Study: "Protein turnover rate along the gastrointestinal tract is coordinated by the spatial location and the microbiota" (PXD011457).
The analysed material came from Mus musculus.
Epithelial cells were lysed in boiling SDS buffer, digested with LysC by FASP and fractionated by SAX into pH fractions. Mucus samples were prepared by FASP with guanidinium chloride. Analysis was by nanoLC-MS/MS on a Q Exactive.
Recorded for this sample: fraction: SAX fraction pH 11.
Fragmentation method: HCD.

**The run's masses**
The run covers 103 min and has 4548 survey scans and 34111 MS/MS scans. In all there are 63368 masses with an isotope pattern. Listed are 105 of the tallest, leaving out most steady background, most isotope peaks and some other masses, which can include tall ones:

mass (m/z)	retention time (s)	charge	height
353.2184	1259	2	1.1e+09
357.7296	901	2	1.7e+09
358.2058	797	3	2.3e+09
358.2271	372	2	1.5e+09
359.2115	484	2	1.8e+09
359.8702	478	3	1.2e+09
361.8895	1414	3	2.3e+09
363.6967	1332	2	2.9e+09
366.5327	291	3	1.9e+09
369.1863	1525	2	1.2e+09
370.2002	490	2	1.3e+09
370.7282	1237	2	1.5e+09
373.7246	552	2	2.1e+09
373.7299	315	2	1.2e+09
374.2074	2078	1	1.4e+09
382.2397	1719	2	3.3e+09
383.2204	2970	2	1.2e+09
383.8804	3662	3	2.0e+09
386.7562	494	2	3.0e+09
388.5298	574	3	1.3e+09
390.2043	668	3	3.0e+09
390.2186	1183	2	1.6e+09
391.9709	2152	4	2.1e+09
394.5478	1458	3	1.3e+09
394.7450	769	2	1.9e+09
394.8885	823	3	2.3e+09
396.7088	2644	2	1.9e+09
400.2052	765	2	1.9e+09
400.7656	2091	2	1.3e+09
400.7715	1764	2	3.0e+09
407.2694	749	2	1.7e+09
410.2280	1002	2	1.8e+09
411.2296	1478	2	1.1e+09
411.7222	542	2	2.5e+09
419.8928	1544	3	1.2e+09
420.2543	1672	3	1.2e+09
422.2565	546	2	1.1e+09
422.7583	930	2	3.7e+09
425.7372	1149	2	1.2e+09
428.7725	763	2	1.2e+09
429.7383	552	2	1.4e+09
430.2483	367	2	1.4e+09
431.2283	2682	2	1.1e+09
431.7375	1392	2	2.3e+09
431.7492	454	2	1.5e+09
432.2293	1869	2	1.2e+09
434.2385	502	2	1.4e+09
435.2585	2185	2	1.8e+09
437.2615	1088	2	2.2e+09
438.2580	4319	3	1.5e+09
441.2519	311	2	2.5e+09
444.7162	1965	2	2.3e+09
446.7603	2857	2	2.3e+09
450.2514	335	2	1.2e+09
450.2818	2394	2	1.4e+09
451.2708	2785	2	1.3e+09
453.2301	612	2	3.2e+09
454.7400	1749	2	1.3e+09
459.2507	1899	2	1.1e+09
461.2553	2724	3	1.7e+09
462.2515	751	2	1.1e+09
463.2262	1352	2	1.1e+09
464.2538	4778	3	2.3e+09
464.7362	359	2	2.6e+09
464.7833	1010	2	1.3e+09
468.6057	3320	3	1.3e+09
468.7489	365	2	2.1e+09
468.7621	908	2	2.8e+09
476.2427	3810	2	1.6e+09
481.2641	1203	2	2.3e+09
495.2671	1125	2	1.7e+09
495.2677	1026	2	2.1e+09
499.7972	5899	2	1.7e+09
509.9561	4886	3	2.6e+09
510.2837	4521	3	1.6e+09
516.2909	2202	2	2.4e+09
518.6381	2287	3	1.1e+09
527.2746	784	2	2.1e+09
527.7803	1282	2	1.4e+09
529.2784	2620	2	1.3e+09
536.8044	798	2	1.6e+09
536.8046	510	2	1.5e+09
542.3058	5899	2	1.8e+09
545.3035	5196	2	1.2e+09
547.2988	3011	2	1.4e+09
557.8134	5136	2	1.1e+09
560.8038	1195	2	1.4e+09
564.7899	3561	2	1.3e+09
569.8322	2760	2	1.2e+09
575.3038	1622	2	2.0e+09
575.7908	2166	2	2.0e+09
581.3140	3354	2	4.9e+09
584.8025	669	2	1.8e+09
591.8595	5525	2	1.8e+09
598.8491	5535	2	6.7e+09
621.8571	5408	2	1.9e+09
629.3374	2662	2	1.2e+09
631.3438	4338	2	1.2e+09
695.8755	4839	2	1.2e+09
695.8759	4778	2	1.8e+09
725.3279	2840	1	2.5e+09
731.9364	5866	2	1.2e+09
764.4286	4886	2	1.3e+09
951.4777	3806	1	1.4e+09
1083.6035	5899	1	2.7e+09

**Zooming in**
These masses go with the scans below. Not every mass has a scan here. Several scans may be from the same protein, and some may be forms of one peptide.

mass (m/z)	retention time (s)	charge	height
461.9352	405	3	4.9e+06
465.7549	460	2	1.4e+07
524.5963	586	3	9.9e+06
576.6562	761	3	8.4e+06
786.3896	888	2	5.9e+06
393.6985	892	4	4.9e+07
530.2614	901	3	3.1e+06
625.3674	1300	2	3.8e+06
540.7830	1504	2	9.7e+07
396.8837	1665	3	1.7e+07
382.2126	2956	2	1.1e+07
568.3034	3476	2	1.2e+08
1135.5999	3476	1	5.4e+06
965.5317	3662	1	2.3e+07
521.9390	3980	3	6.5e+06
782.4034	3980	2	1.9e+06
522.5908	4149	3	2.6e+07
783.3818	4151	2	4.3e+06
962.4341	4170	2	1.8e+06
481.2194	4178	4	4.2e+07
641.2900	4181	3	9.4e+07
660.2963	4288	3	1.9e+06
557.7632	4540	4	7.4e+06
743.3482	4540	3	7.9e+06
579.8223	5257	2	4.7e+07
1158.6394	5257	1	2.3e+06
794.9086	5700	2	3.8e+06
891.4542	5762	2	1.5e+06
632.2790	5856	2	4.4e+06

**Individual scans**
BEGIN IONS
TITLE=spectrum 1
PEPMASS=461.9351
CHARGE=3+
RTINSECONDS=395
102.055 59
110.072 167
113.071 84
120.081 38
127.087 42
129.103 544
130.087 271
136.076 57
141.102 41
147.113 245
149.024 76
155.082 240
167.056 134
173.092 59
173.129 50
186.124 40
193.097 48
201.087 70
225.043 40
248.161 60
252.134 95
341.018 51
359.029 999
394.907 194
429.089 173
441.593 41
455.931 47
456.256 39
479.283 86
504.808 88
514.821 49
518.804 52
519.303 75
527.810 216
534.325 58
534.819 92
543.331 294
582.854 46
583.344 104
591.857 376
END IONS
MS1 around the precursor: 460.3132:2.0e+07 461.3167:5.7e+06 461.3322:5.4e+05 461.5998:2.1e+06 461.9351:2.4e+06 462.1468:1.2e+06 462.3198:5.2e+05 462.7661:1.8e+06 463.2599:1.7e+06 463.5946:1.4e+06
Assigned peaks: no assignments
Sequences that fit: no confident match

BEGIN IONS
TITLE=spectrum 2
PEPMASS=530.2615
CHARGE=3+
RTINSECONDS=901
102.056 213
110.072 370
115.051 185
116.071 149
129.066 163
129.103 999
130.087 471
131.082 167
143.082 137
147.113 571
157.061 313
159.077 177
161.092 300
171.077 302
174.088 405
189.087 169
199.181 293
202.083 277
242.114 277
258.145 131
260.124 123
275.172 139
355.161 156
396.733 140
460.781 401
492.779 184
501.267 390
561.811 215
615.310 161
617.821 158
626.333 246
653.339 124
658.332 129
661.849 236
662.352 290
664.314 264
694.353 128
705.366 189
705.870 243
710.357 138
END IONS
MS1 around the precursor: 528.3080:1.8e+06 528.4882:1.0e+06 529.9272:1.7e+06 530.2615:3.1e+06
Assigned peaks: y1 at 147.11, y8^2+ at 492.78, y11^2+ at 658.33, b2 at 202.08, y1-H2O at 129.10, y1-NH3 at 130.09, y8-CH4SO^2+ at 460.78, y11-CH4SO^2+ at 626.33, a2 at 174.09, immonium E at 102.06, immonium H at 110.07
Sequences that fit:
1. NSAESDGM(ox)RRAHIK selected as M+1: 70%
Source protein: Xaa-Pro aminopeptidase 1 (Xpnpep1, Q6P1B1), if the peptide is right

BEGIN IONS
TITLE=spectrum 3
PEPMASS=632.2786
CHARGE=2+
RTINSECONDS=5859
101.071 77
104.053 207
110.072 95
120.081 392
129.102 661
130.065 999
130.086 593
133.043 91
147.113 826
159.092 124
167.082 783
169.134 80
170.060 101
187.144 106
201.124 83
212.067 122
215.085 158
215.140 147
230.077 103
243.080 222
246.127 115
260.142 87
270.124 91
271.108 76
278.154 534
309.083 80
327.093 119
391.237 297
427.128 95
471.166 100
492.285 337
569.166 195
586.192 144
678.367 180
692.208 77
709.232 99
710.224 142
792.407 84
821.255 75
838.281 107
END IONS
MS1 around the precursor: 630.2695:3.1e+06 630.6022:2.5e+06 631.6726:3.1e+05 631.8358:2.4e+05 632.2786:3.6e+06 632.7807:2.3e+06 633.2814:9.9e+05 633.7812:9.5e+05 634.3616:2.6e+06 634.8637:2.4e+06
Assigned peaks: y1 at 147.11, y2 at 278.15, y3 at 391.24, y4 at 492.29, y5 at 678.37, y6 at 792.41, b2 at 243.08, b5 at 586.19, y1-H2O at 129.10, y1-NH3 at 130.09, y2-H2O at 260.14, b5-NH3 at 569.17, a2 at 215.09, internal TL-CO at 187.14, internal TL at 215.14, internal DN at 230.08, immonium Q at 101.07, immonium M at 104.05, immonium W at 159.09
Sequences that fit:
1. (pyro)-QMDNNWTLMK: 99%
Source protein: Xaa-Pro aminopeptidase 1 (Xpnpep1, Q6P1B1)

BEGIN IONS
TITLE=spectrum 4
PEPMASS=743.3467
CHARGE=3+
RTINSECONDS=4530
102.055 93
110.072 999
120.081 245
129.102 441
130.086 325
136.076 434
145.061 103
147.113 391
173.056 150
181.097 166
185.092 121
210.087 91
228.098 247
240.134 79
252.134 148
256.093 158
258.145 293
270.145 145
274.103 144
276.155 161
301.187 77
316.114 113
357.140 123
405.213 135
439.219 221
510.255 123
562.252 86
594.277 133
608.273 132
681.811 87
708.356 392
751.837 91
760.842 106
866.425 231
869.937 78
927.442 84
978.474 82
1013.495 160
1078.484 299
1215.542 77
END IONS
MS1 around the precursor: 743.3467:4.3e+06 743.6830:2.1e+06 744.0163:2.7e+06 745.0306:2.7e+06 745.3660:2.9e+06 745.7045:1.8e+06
Assigned peaks: y1 at 147.11, y2 at 276.16, y3 at 439.22, y4 at 510.26, y6 at 708.36, y8 at 866.43, y9 at 1013.50, y15^2+ at 869.94, y16^2+ at 927.44, b2 at 173.06, b3 at 274.10, b10 at 1078.48, b11 at 1215.54, b11^2+ at 608.27, b12^2+ at 681.81, b14^2+ at 760.84, y1-H2O at 129.10, y1-NH3 at 130.09, y2-H2O at 258.15, y5-NH3 at 594.28, b3-H2O at 256.09, b4-H2O at 357.14, b14-H2O^2+ at 751.84, a2 at 145.06, internal PTA-H2O at 252.13, internal PTA at 270.15, internal PTAYE at 562.25, immonium E at 102.06, immonium H at 110.07, immonium F at 120.08, immonium Y at 136.08
Sequences that fit:
1. DGTTDVTRTMHFGTPTAYEK: 99%
Source protein: Xaa-Pro aminopeptidase 1 (Xpnpep1, Q6P1B1)

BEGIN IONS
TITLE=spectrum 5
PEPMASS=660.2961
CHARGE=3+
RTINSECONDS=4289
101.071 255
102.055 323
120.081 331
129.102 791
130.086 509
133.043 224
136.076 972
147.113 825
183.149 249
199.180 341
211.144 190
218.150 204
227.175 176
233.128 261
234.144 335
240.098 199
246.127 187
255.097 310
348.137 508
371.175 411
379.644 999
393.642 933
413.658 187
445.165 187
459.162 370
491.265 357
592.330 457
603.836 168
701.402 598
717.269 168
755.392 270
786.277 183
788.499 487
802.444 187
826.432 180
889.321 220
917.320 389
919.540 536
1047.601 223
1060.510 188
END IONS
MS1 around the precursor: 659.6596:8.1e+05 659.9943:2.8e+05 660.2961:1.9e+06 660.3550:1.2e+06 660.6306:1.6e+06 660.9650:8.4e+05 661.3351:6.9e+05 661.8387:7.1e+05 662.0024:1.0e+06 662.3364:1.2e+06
Assigned peaks: y1 at 147.11, y2 at 218.15, y4 at 491.27, y6 at 701.40, y7 at 802.44, b5 at 786.28, b5^2+ at 393.64, b6 at 917.32, b6^2+ at 459.16, y1-H2O at 129.10, y1-NH3 at 130.09, a6 at 889.32, internal PIC(cam) at 371.18, immonium C(cam) at 133.04, immonium Y at 136.08
Sequences that fit:
1. (cam)-DHRC(cam)C(cam)MPYTPIC(cam)IAK: 40%
2. DH(cam)RC(cam)C(cam)MPYTPIC(cam)IAK: 25%
3. D(cam)HRC(cam)C(cam)MPYTPIC(cam)IAK: 5%
The fragments leave the site open.
Source protein: Xaa-Pro aminopeptidase 1 (Xpnpep1, Q6P1B1), if the peptide is right

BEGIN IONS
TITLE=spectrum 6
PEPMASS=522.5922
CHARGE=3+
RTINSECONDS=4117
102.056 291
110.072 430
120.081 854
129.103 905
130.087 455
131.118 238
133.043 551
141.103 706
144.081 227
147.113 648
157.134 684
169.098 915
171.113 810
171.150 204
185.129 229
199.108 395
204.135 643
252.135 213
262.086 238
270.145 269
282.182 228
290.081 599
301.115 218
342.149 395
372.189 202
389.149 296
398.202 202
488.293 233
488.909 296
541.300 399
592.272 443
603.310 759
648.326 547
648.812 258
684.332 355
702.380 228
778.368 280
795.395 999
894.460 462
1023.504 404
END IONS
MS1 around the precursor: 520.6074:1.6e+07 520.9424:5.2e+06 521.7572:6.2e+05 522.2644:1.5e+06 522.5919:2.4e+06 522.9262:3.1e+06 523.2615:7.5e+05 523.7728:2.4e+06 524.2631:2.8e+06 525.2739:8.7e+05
Assigned peaks: y1 at 147.11, y2 at 204.14, y4 at 488.29, y5 at 648.33, y6 at 795.40, y6^2+ at 398.20, y7 at 894.46, y8 at 1023.50, y9^2+ at 592.27, y10^2+ at 648.81, y11^2+ at 684.33, y12^3+ at 488.91, b2 at 199.11, b3 at 270.15, y1-H2O at 129.10, y1-NH3 at 130.09, y6-NH3 at 778.37, b3-H2O at 252.14, a2 at 171.11, internal PA-CO at 141.10, internal AL-CO at 157.13, internal PA at 169.10, internal AL at 185.13, internal C(cam)E-CO at 262.09, internal PAL at 282.18, internal C(cam)E at 290.08, internal C(cam)EV at 389.15, immonium E at 102.06, immonium F at 120.08, immonium C(cam) at 133.04
Sequences that fit:
1. TPALC(cam)EVFC(cam)RQGK: 99%
Source protein: Glutathione hydrolase 1 proenzyme (Ggt1, Q60928)

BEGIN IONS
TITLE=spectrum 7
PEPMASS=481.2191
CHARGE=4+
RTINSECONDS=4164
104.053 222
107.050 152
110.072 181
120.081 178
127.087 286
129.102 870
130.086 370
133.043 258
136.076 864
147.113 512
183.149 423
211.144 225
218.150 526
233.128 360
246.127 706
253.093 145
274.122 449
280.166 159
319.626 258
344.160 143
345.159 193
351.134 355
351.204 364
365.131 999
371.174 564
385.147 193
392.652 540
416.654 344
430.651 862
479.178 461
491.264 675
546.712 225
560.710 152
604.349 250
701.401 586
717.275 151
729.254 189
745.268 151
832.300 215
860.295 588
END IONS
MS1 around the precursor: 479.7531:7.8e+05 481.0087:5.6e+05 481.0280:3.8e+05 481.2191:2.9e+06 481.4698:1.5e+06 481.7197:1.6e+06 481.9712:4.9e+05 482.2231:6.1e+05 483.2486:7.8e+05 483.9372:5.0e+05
Assigned peaks: y1 at 147.11, y2 at 218.15, y4 at 491.26, y5 at 604.35, y6 at 701.40, y6^2+ at 351.20, b2 at 253.09, b5 at 729.25, b5^2+ at 365.13, b6 at 860.30, b6^2+ at 430.65, b7^2+ at 479.18, b8^2+ at 560.71, y1-H2O at 129.10, y1-NH3 at 130.09, a6 at 832.30, internal PI-CO at 183.15, internal PI at 211.14, internal IC(cam)-CO at 246.13, internal IC(cam) at 274.12, internal C(cam)IA at 345.16, internal PIC(cam) at 371.17, immonium M at 104.05, immonium H at 110.07, immonium C(cam) at 133.04, immonium Y at 136.08
Sequences that fit:
1. DHRC(cam)C(cam)MPYTPIC(cam)IAK: 99%
Source protein: Xaa-Pro aminopeptidase 1 (Xpnpep1, Q6P1B1)

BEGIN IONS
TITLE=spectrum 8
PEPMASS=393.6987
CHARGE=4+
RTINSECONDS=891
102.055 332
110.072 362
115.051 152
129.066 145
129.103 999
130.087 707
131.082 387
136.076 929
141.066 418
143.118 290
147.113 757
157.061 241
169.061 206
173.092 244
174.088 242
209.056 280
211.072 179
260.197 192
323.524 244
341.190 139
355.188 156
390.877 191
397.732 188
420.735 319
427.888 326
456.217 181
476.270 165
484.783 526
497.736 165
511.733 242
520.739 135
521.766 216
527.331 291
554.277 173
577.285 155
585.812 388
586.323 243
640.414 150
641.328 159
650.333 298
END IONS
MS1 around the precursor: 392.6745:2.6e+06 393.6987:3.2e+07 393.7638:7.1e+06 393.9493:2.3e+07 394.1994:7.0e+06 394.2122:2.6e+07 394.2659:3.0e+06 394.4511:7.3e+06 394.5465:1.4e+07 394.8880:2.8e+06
Assigned peaks: y1 at 147.11, y2 at 260.20, y8^2+ at 484.78, y8^3+ at 323.52, y10^2+ at 585.81, y10^3+ at 390.88, y11^2+ at 650.33, y1-H2O at 129.10, y1-NH3 at 130.09, y8-NH3^2+ at 476.27, y11-H2O^2+ at 641.33, a2 at 174.09, immonium E at 102.06, immonium H at 110.07
Sequences that fit:
1. NSAESDGMRRAHIK: 90%
Source protein: Xaa-Pro aminopeptidase 1 (Xpnpep1, Q6P1B1)

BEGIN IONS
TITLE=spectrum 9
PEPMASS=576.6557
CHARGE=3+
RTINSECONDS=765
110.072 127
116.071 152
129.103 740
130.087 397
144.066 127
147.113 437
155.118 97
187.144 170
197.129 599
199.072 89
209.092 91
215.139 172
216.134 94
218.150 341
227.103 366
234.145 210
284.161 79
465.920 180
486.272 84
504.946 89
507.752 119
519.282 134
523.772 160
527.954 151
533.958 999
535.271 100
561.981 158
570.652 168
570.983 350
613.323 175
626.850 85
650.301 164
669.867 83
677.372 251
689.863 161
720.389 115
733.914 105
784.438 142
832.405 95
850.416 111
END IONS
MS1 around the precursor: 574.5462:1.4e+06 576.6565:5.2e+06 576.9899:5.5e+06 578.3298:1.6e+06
Assigned peaks: no assignments
Sequences that fit: unknown

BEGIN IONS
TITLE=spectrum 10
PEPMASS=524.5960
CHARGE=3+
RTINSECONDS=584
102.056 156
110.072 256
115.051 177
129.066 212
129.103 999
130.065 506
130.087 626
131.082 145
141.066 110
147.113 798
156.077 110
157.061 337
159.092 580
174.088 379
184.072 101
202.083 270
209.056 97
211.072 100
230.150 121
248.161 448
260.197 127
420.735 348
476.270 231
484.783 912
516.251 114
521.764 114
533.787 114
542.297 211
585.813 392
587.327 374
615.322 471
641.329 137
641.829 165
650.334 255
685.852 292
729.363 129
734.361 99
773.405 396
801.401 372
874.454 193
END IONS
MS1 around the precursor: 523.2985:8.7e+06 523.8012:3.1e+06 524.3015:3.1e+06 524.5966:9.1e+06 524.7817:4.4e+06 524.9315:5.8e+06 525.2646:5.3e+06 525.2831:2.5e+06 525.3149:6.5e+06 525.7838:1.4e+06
The same neutral mass as scan 8, in a different charge state, but 5 min earlier. Recurring here: scan 8's y1, y2, y8^2+, y10^2+ and y11^2+.
Assigned peaks: y1 at 147.11, y2 at 260.20, y8^2+ at 484.78, y9^2+ at 542.30, y10^2+ at 585.81, y11^2+ at 650.33, y12^2+ at 685.85, y13^2+ at 729.36, b2 at 202.08, y1-H2O at 129.10, y1-NH3 at 130.09, y8-NH3^2+ at 476.27, y9-NH3^2+ at 533.79, y11-H2O^2+ at 641.33, b2-H2O at 184.07, a2 at 174.09, immonium E at 102.06, immonium H at 110.07, y11-H2O^2+ isotope at 641.83
Sequences that fit:
1. NSAESDGMRRAHIK: 99%
Source protein: Xaa-Pro aminopeptidase 1 (Xpnpep1, Q6P1B1)

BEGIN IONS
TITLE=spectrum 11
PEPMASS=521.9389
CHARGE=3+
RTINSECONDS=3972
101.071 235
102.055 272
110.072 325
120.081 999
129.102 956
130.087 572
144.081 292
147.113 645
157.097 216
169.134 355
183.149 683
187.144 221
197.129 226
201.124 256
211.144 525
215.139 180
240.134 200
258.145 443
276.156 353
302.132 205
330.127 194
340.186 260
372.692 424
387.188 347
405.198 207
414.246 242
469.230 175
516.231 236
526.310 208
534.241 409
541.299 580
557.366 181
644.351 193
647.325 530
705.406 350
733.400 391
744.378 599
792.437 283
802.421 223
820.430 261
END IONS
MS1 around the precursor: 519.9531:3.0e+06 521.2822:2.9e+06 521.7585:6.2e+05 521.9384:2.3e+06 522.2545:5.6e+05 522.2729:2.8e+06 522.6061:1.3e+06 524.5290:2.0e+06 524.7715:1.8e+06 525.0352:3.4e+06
Assigned peaks: y1 at 147.11, y2 at 276.16, y3 at 405.20, y4 at 534.24, y5 at 647.33, y6 at 744.38, y6^2+ at 372.69, b3 at 258.15, b4 at 414.25, b7 at 733.40, b8 at 820.43, y1-H2O at 129.10, y1-NH3 at 130.09, y3-H2O at 387.19, y4-H2O at 516.23, b3-H2O at 240.13, b6-H2O at 644.35, b8-H2O at 802.42, a7 at 705.41, a8 at 792.44, internal PL-CO at 183.15, internal SL at 201.12, internal PL at 211.14, internal PLE at 340.19, internal PLEE at 469.23, immonium E at 102.06, immonium F at 120.08
Sequences that fit:
1. GSLRFTASPLEEEK: 99%
Source protein: Biliverdin reductase A (Blvra, Q9CY64)

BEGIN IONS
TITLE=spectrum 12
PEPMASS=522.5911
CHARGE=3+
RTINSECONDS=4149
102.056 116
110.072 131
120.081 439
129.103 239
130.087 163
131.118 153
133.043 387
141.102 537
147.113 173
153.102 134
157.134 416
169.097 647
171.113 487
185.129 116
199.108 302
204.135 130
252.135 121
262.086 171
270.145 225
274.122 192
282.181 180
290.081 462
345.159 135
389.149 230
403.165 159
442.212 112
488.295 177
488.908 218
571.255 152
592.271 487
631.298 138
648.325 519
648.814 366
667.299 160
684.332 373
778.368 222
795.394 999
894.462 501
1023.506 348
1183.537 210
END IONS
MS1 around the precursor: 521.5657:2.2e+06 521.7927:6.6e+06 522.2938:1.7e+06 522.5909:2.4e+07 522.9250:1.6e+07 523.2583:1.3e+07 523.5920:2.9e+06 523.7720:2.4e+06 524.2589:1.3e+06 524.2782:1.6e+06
The same precursor as scan 6. Recurring here: scan 6's y5, y6, y7, y8, y9^2+, y10^2+, y11^2+ and y12^3+.
Assigned peaks: y1 at 147.11, y2 at 204.14, y4 at 488.30, y5 at 648.33, y6 at 795.39, y7 at 894.46, y8 at 1023.51, y9 at 1183.54, y9^2+ at 592.27, y10^2+ at 648.81, y11^2+ at 684.33, y12^3+ at 488.91, b2 at 199.11, b3 at 270.15, y1-H2O at 129.10, y1-NH3 at 130.09, y5-NH3 at 631.30, y6-NH3 at 778.37, b3-H2O at 252.14, a2 at 171.11, internal PA-CO at 141.10, internal AL-CO at 157.13, internal PA at 169.10, internal AL at 185.13, internal C(cam)E-CO at 262.09, internal LC(cam) at 274.12, internal PAL at 282.18, internal C(cam)E at 290.08, internal ALC(cam) at 345.16, internal C(cam)EV at 389.15, internal LC(cam)E at 403.17, internal PALC(cam) at 442.21, internal PALC(cam)E at 571.26, immonium E at 102.06, immonium F at 120.08, immonium C(cam) at 133.04
Sequences that fit:
1. TPALC(cam)EVFC(cam)RQGK: 99%
Source protein: Glutathione hydrolase 1 proenzyme (Ggt1, Q60928)

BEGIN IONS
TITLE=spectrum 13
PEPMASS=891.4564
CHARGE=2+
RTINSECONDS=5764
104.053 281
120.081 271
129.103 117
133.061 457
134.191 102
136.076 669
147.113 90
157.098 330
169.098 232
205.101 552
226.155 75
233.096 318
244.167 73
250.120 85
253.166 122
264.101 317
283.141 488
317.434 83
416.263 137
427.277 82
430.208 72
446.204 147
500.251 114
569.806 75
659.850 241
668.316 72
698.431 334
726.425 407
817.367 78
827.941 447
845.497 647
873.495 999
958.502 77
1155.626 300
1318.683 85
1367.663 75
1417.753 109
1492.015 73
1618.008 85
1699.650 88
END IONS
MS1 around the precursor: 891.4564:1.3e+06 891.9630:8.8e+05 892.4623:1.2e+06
Assigned peaks: y1 at 133.06, y2 at 264.10, b7 at 726.43, b8 at 873.50, b11 at 1155.63, b12 at 1318.68, b12^2+ at 659.85, b13 at 1417.75, y4-H2O at 446.20, b2-NH3 at 253.17, b11-NH3^2+ at 569.81, a7 at 698.43, a8 at 845.50, internal PA at 169.10, internal TM-CO at 205.10, internal TM at 233.10, internal PAN at 283.14, internal FPAN at 430.21, immonium M at 104.05, immonium F at 120.08, immonium Y at 136.08
Sequences that fit:
1. LRGQTGIFPANYVTMN: 90%
Source protein: SH3 domain-containing YSC84-like protein 1 (Sh3yl1, O08641)

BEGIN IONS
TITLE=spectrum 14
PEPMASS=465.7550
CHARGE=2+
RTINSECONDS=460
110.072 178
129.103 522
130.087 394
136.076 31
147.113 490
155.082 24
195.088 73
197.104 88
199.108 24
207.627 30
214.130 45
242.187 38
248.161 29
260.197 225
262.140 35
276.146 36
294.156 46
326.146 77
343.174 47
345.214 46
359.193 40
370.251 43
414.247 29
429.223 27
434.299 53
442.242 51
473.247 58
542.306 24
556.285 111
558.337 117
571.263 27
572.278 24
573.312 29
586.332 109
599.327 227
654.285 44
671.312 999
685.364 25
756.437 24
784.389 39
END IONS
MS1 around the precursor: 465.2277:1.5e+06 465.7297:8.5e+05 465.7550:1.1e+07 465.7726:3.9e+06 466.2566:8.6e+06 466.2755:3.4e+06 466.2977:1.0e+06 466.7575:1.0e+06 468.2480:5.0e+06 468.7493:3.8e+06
Assigned peaks: y1 at 147.11, y2 at 260.20, y6^2+ at 359.19, b2 at 214.13, b3 at 343.17, b4 at 442.24, b5 at 556.29, b6 at 671.31, b7 at 784.39, y1-H2O at 129.10, y1-NH3 at 130.09, y2-H2O at 242.19, b2-NH3 at 197.10, b3-NH3 at 326.15, b6-NH3 at 654.29, a4 at 414.25
Sequences that fit:
1. GREVNDLK: 99%
Source protein: DNA topoisomerase 2-beta (Top2b, Q64511)

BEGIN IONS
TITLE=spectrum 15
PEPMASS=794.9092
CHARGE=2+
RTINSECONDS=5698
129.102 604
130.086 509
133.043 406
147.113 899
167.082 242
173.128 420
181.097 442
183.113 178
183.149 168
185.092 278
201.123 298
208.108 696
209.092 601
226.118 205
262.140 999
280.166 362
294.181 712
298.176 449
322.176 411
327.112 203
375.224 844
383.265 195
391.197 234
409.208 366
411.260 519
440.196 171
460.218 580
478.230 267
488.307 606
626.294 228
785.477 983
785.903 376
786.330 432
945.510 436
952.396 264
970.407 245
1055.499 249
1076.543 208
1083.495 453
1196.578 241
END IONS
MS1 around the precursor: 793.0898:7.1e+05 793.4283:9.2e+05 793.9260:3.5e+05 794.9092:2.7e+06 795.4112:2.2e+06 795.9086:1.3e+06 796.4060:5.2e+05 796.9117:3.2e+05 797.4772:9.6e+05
Assigned peaks: y1 at 147.11, y2 at 262.14, y3 at 375.22, y4 at 488.31, y7 at 785.48, y8 at 945.51, y9 at 1076.54, b2 at 226.12, y1-H2O at 129.10, y1-NH3 at 130.09, b2-H2O at 208.11, b2-NH3 at 209.09, b3-NH3 at 322.18, b4-NH3 at 409.21, b6-H2O at 626.29, b7-H2O at 786.33, b9-H2O at 970.41, b10-H2O at 1083.50, b11-H2O at 1196.58, parent-H2O^2+ at 785.90, internal PS-H2O at 167.08, internal LS-CO at 173.13, internal LS-H2O at 183.11, internal PS at 185.09, internal LS at 201.12, internal PLS-H2O at 280.17, internal PLS at 298.18, internal PSII at 411.26, immonium C(cam) at 133.04
Sequences that fit:
1. QPLSSMC(cam)PSIILDK: 99%
Source protein: Glutathione hydrolase 1 proenzyme (Ggt1, Q60928)

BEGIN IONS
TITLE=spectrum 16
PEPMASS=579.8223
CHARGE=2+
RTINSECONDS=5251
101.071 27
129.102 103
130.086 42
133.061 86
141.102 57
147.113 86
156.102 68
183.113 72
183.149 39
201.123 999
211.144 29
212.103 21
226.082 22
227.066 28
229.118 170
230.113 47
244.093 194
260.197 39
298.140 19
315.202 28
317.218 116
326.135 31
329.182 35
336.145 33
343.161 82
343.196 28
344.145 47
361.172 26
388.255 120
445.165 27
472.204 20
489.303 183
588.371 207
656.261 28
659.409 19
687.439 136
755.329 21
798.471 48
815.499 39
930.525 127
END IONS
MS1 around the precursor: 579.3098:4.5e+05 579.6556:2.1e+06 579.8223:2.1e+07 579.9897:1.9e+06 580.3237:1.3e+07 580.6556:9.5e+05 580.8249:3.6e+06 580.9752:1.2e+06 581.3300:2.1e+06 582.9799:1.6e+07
Assigned peaks: y1 at 147.11, y2 at 260.20, y3 at 317.22, y4 at 388.26, y5 at 489.30, y6 at 588.37, y7 at 687.44, y8 at 815.50, y9 at 930.53, b2 at 229.12, b3 at 344.15, b4 at 472.20, y1-H2O at 129.10, y1-NH3 at 130.09, y8-NH3 at 798.47, b3-H2O at 326.14, a2 at 201.12, internal TAG-H2O at 212.10, internal TAG at 230.11, internal DQ at 244.09, internal VTAG at 329.18, internal DQV at 343.16, internal TAGL at 343.20, immonium Q at 101.07
Sequences that fit:
1. DIDQVVTAGLK: 99%
Source protein: Glutathione hydrolase 1 proenzyme (Ggt1, Q60928)

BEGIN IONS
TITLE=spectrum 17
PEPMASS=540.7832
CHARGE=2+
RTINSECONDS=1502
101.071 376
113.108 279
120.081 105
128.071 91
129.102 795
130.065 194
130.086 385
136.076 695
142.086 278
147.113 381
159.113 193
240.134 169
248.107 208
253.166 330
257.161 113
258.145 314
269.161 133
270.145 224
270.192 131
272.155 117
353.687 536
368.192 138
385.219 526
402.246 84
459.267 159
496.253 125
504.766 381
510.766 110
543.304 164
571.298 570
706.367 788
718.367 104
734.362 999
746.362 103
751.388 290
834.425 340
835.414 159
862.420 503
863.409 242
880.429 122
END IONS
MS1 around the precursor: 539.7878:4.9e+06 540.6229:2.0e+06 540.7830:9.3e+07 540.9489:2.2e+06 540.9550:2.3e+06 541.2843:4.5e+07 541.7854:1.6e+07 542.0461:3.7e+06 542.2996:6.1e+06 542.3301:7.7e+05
Assigned peaks: y1 at 147.11, b3 at 258.15, b9 at 862.42, y1-H2O at 129.10, y1-NH3 at 130.09, y3-H2O at 257.16, b3-H2O at 240.13, a9 at 834.43, immonium Y at 136.08
Sequences that fit:
1. VTGGRNGYGAK selected as M+1: 35%
2. SFRNGVGSGAK selected as M+1: 20%
3. VTGGRN(deam)GYGAK: 15%
Source protein: DNA topoisomerase 2-beta (Top2b, Q64511) (or a close relative), if the peptide is right

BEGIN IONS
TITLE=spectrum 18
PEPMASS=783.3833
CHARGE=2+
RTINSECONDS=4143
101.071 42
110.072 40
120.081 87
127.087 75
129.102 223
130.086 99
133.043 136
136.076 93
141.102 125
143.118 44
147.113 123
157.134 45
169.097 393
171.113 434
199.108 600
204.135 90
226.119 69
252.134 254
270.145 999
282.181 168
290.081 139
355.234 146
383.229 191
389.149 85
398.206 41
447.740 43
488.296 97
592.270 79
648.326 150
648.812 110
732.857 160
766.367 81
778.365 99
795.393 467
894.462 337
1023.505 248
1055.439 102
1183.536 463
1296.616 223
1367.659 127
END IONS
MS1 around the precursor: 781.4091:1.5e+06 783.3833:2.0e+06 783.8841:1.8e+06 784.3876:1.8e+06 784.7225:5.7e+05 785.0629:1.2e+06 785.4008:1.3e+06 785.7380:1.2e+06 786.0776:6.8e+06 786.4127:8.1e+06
Same neutral mass as scan 12, at another charge and at about the same time. Shared peaks include scan 12's y4, y5, y6, y7, y8, y9, y9^2+ and y10^2+.
Assigned peaks: y1 at 147.11, y2 at 204.14, y4 at 488.30, y5 at 648.33, y6 at 795.39, y7 at 894.46, y8 at 1023.51, y9 at 1183.54, y9^2+ at 592.27, y10 at 1296.62, y10^2+ at 648.81, y11 at 1367.66, y12^2+ at 732.86, b2 at 199.11, b3 at 270.15, b4 at 383.23, y1-H2O at 129.10, y1-NH3 at 130.09, y6-NH3 at 778.37, b3-H2O at 252.13, a2 at 171.11, a4 at 355.23, internal PA-CO at 141.10, internal PA at 169.10, internal PAL at 282.18, internal C(cam)E at 290.08, internal C(cam)EV at 389.15, immonium Q at 101.07, immonium F at 120.08, immonium C(cam) at 133.04
Sequences that fit:
1. TPALC(cam)EVFC(cam)RQGK: 99%
Source protein: Glutathione hydrolase 1 proenzyme (Ggt1, Q60928)

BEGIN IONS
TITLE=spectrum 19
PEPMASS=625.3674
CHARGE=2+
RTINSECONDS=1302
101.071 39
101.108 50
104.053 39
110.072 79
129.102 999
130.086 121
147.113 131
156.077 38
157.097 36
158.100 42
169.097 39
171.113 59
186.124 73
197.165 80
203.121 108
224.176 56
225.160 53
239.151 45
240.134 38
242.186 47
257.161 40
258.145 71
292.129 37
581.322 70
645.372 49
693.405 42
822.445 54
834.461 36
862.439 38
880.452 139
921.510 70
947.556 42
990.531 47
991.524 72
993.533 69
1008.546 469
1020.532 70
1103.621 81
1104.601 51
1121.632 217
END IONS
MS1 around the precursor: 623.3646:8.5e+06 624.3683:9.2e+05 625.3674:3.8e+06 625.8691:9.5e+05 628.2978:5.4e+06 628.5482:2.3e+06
Assigned peaks: y1 at 147.11, y5 at 693.41, y6 at 822.45, y7 at 921.51, y8 at 1008.55, y9 at 1121.63, b2 at 242.19, b9 at 1103.62, y1-H2O at 129.10, y1-NH3 at 130.09, y2-H2O at 257.16, y2-NH3 at 258.15, y8-H2O at 990.53, y8-NH3 at 991.52, y9-NH3 at 1104.60, b2-H2O at 224.18, b2-NH3 at 225.16, a1 at 101.11, internal YQ at 292.13, immonium Q at 101.07
Sequences that fit:
1. KLSVERVYQK: 99%
Source protein: DNA topoisomerase 2-beta (Top2b, Q64511)

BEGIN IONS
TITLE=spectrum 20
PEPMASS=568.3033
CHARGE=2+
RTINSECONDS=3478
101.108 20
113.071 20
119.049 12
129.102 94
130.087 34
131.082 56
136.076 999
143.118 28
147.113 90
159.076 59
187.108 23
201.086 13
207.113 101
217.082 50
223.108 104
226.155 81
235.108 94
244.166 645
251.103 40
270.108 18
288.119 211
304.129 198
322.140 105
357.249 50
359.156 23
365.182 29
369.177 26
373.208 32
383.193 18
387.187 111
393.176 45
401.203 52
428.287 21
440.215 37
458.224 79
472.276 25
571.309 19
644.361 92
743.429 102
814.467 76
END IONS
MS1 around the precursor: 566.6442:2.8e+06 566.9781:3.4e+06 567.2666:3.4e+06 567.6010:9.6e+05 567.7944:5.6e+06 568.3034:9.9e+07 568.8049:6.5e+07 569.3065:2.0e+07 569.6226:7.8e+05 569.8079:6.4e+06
Assigned peaks: y1 at 147.11, y2 at 244.17, y3 at 357.25, y4 at 428.29, y6 at 644.36, y7 at 743.43, y8 at 814.47, b2 at 159.08, b3 at 322.14, b4 at 393.18, y1-H2O at 129.10, y1-NH3 at 130.09, y2-H2O at 226.16, b3-H2O at 304.13, a2 at 131.08, a4 at 365.18, internal VS at 187.11, internal EA at 201.09, internal YA-CO at 207.11, internal SE at 217.08, internal SY-CO at 223.11, internal YA at 235.11, internal SY at 251.10, internal SEA-H2O at 270.11, internal SEA at 288.12, internal AVSE at 387.19, internal SEAI at 401.20, immonium K at 101.11, immonium Y at 136.08
Sequences that fit:
1. ASYAVSEAIPK: 99%
Source protein: Xaa-Pro aminopeptidase 1 (Xpnpep1, Q6P1B1)

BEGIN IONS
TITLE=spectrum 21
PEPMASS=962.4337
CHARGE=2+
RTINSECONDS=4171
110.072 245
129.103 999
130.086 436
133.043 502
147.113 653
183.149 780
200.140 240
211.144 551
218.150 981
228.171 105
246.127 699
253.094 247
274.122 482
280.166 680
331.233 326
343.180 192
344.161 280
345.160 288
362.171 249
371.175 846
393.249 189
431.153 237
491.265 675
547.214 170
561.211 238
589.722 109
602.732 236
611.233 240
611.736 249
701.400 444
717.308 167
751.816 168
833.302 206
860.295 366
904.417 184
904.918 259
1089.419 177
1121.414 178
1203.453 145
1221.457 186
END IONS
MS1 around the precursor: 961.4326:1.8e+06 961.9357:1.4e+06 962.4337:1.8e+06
Assigned peaks: y1 at 147.11, y2 at 218.15, y3 at 331.23, y4 at 491.27, y6 at 701.40, b2 at 253.09, b6 at 860.30, b9 at 1221.46, b9^2+ at 611.23, y1-H2O at 129.10, y1-NH3 at 130.09, y2-H2O at 200.14, b9-H2O at 1203.45, internal PYT-H2O at 344.16, internal C(cam)IA at 345.16, internal PYT at 362.17, internal PIC(cam) at 371.18, immonium H at 110.07, immonium C(cam) at 133.04, b9^2+ isotope at 611.74
Sequences that fit:
1. DHRC(cam)C(cam)MPYTPIC(cam)IAK selected as M+2: 99%
Source protein: Xaa-Pro aminopeptidase 1 (Xpnpep1, Q6P1B1)

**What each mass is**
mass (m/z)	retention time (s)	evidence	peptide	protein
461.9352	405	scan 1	no label	-
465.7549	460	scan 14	GREVNDLK	Top2b
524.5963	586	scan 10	NSAESDGMRRAHIK	Xpnpep1
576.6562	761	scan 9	no label	-
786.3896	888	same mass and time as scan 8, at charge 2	NSAESDGMRRAHIK	Xpnpep1
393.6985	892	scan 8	NSAESDGMRRAHIK	Xpnpep1
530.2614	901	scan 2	NSAESDGM(ox)RRAHIK selected as M+1 (uncertain)	Xpnpep1, if the peptide is right
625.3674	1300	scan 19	KLSVERVYQK	Top2b
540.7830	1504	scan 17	VTGGRNGYGAK selected as M+1 (only a guess)	Top2b (or a close relative), if the peptide is right
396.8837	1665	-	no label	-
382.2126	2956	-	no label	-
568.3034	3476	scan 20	ASYAVSEAIPK	Xpnpep1
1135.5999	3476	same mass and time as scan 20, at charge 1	ASYAVSEAIPK	Xpnpep1
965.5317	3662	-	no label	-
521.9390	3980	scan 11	GSLRFTASPLEEEK	Blvra
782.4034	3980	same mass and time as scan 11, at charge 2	GSLRFTASPLEEEK	Blvra
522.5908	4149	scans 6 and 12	TPALC(cam)EVFC(cam)RQGK	Ggt1
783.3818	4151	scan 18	TPALC(cam)EVFC(cam)RQGK	Ggt1
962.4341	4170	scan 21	DHRC(cam)C(cam)MPYTPIC(cam)IAK selected as M+2	Xpnpep1
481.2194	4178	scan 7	DHRC(cam)C(cam)MPYTPIC(cam)IAK	Xpnpep1
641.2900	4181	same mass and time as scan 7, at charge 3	DHRC(cam)C(cam)MPYTPIC(cam)IAK	Xpnpep1
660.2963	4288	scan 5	(cam)-DHRC(cam)C(cam)MPYTPIC(cam)IAK (only a guess)	Xpnpep1, if the peptide is right
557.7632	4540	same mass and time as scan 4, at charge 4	DGTTDVTRTMHFGTPTAYEK	Xpnpep1
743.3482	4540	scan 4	DGTTDVTRTMHFGTPTAYEK	Xpnpep1
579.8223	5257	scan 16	DIDQVVTAGLK	Ggt1
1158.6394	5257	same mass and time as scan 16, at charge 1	DIDQVVTAGLK	Ggt1
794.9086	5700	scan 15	QPLSSMC(cam)PSIILDK	Ggt1
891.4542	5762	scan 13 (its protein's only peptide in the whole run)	LRGQTGIFPANYVTMN	Sh3yl1 (rests on one peptide)
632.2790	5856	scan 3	(pyro)-QMDNNWTLMK	Xpnpep1

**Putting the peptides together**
- Scans 3, 4, 7, 8, 10, 20 and 21: 5 peptides of Xaa-Pro aminopeptidase 1 (Xpnpep1, Q6P1B1). These scans cover residues 85-94, 294-319, 323-336 and 422-441 of its 623 residues. Scans 2 and 5 may belong here too.
- Scans 6, 12, 15, 16 and 18: 3 peptides of Glutathione hydrolase 1 proenzyme (Ggt1, Q60928). These scans cover residues 187-199, 447-460 and 517-527 of its 568 residues.
- Scans 14 and 19: 2 peptides of DNA topoisomerase 2-beta (Top2b, Q64511). These scans cover residues 36-45 and 1158-1165 of its 1612 residues. Scan 17 may belong here too.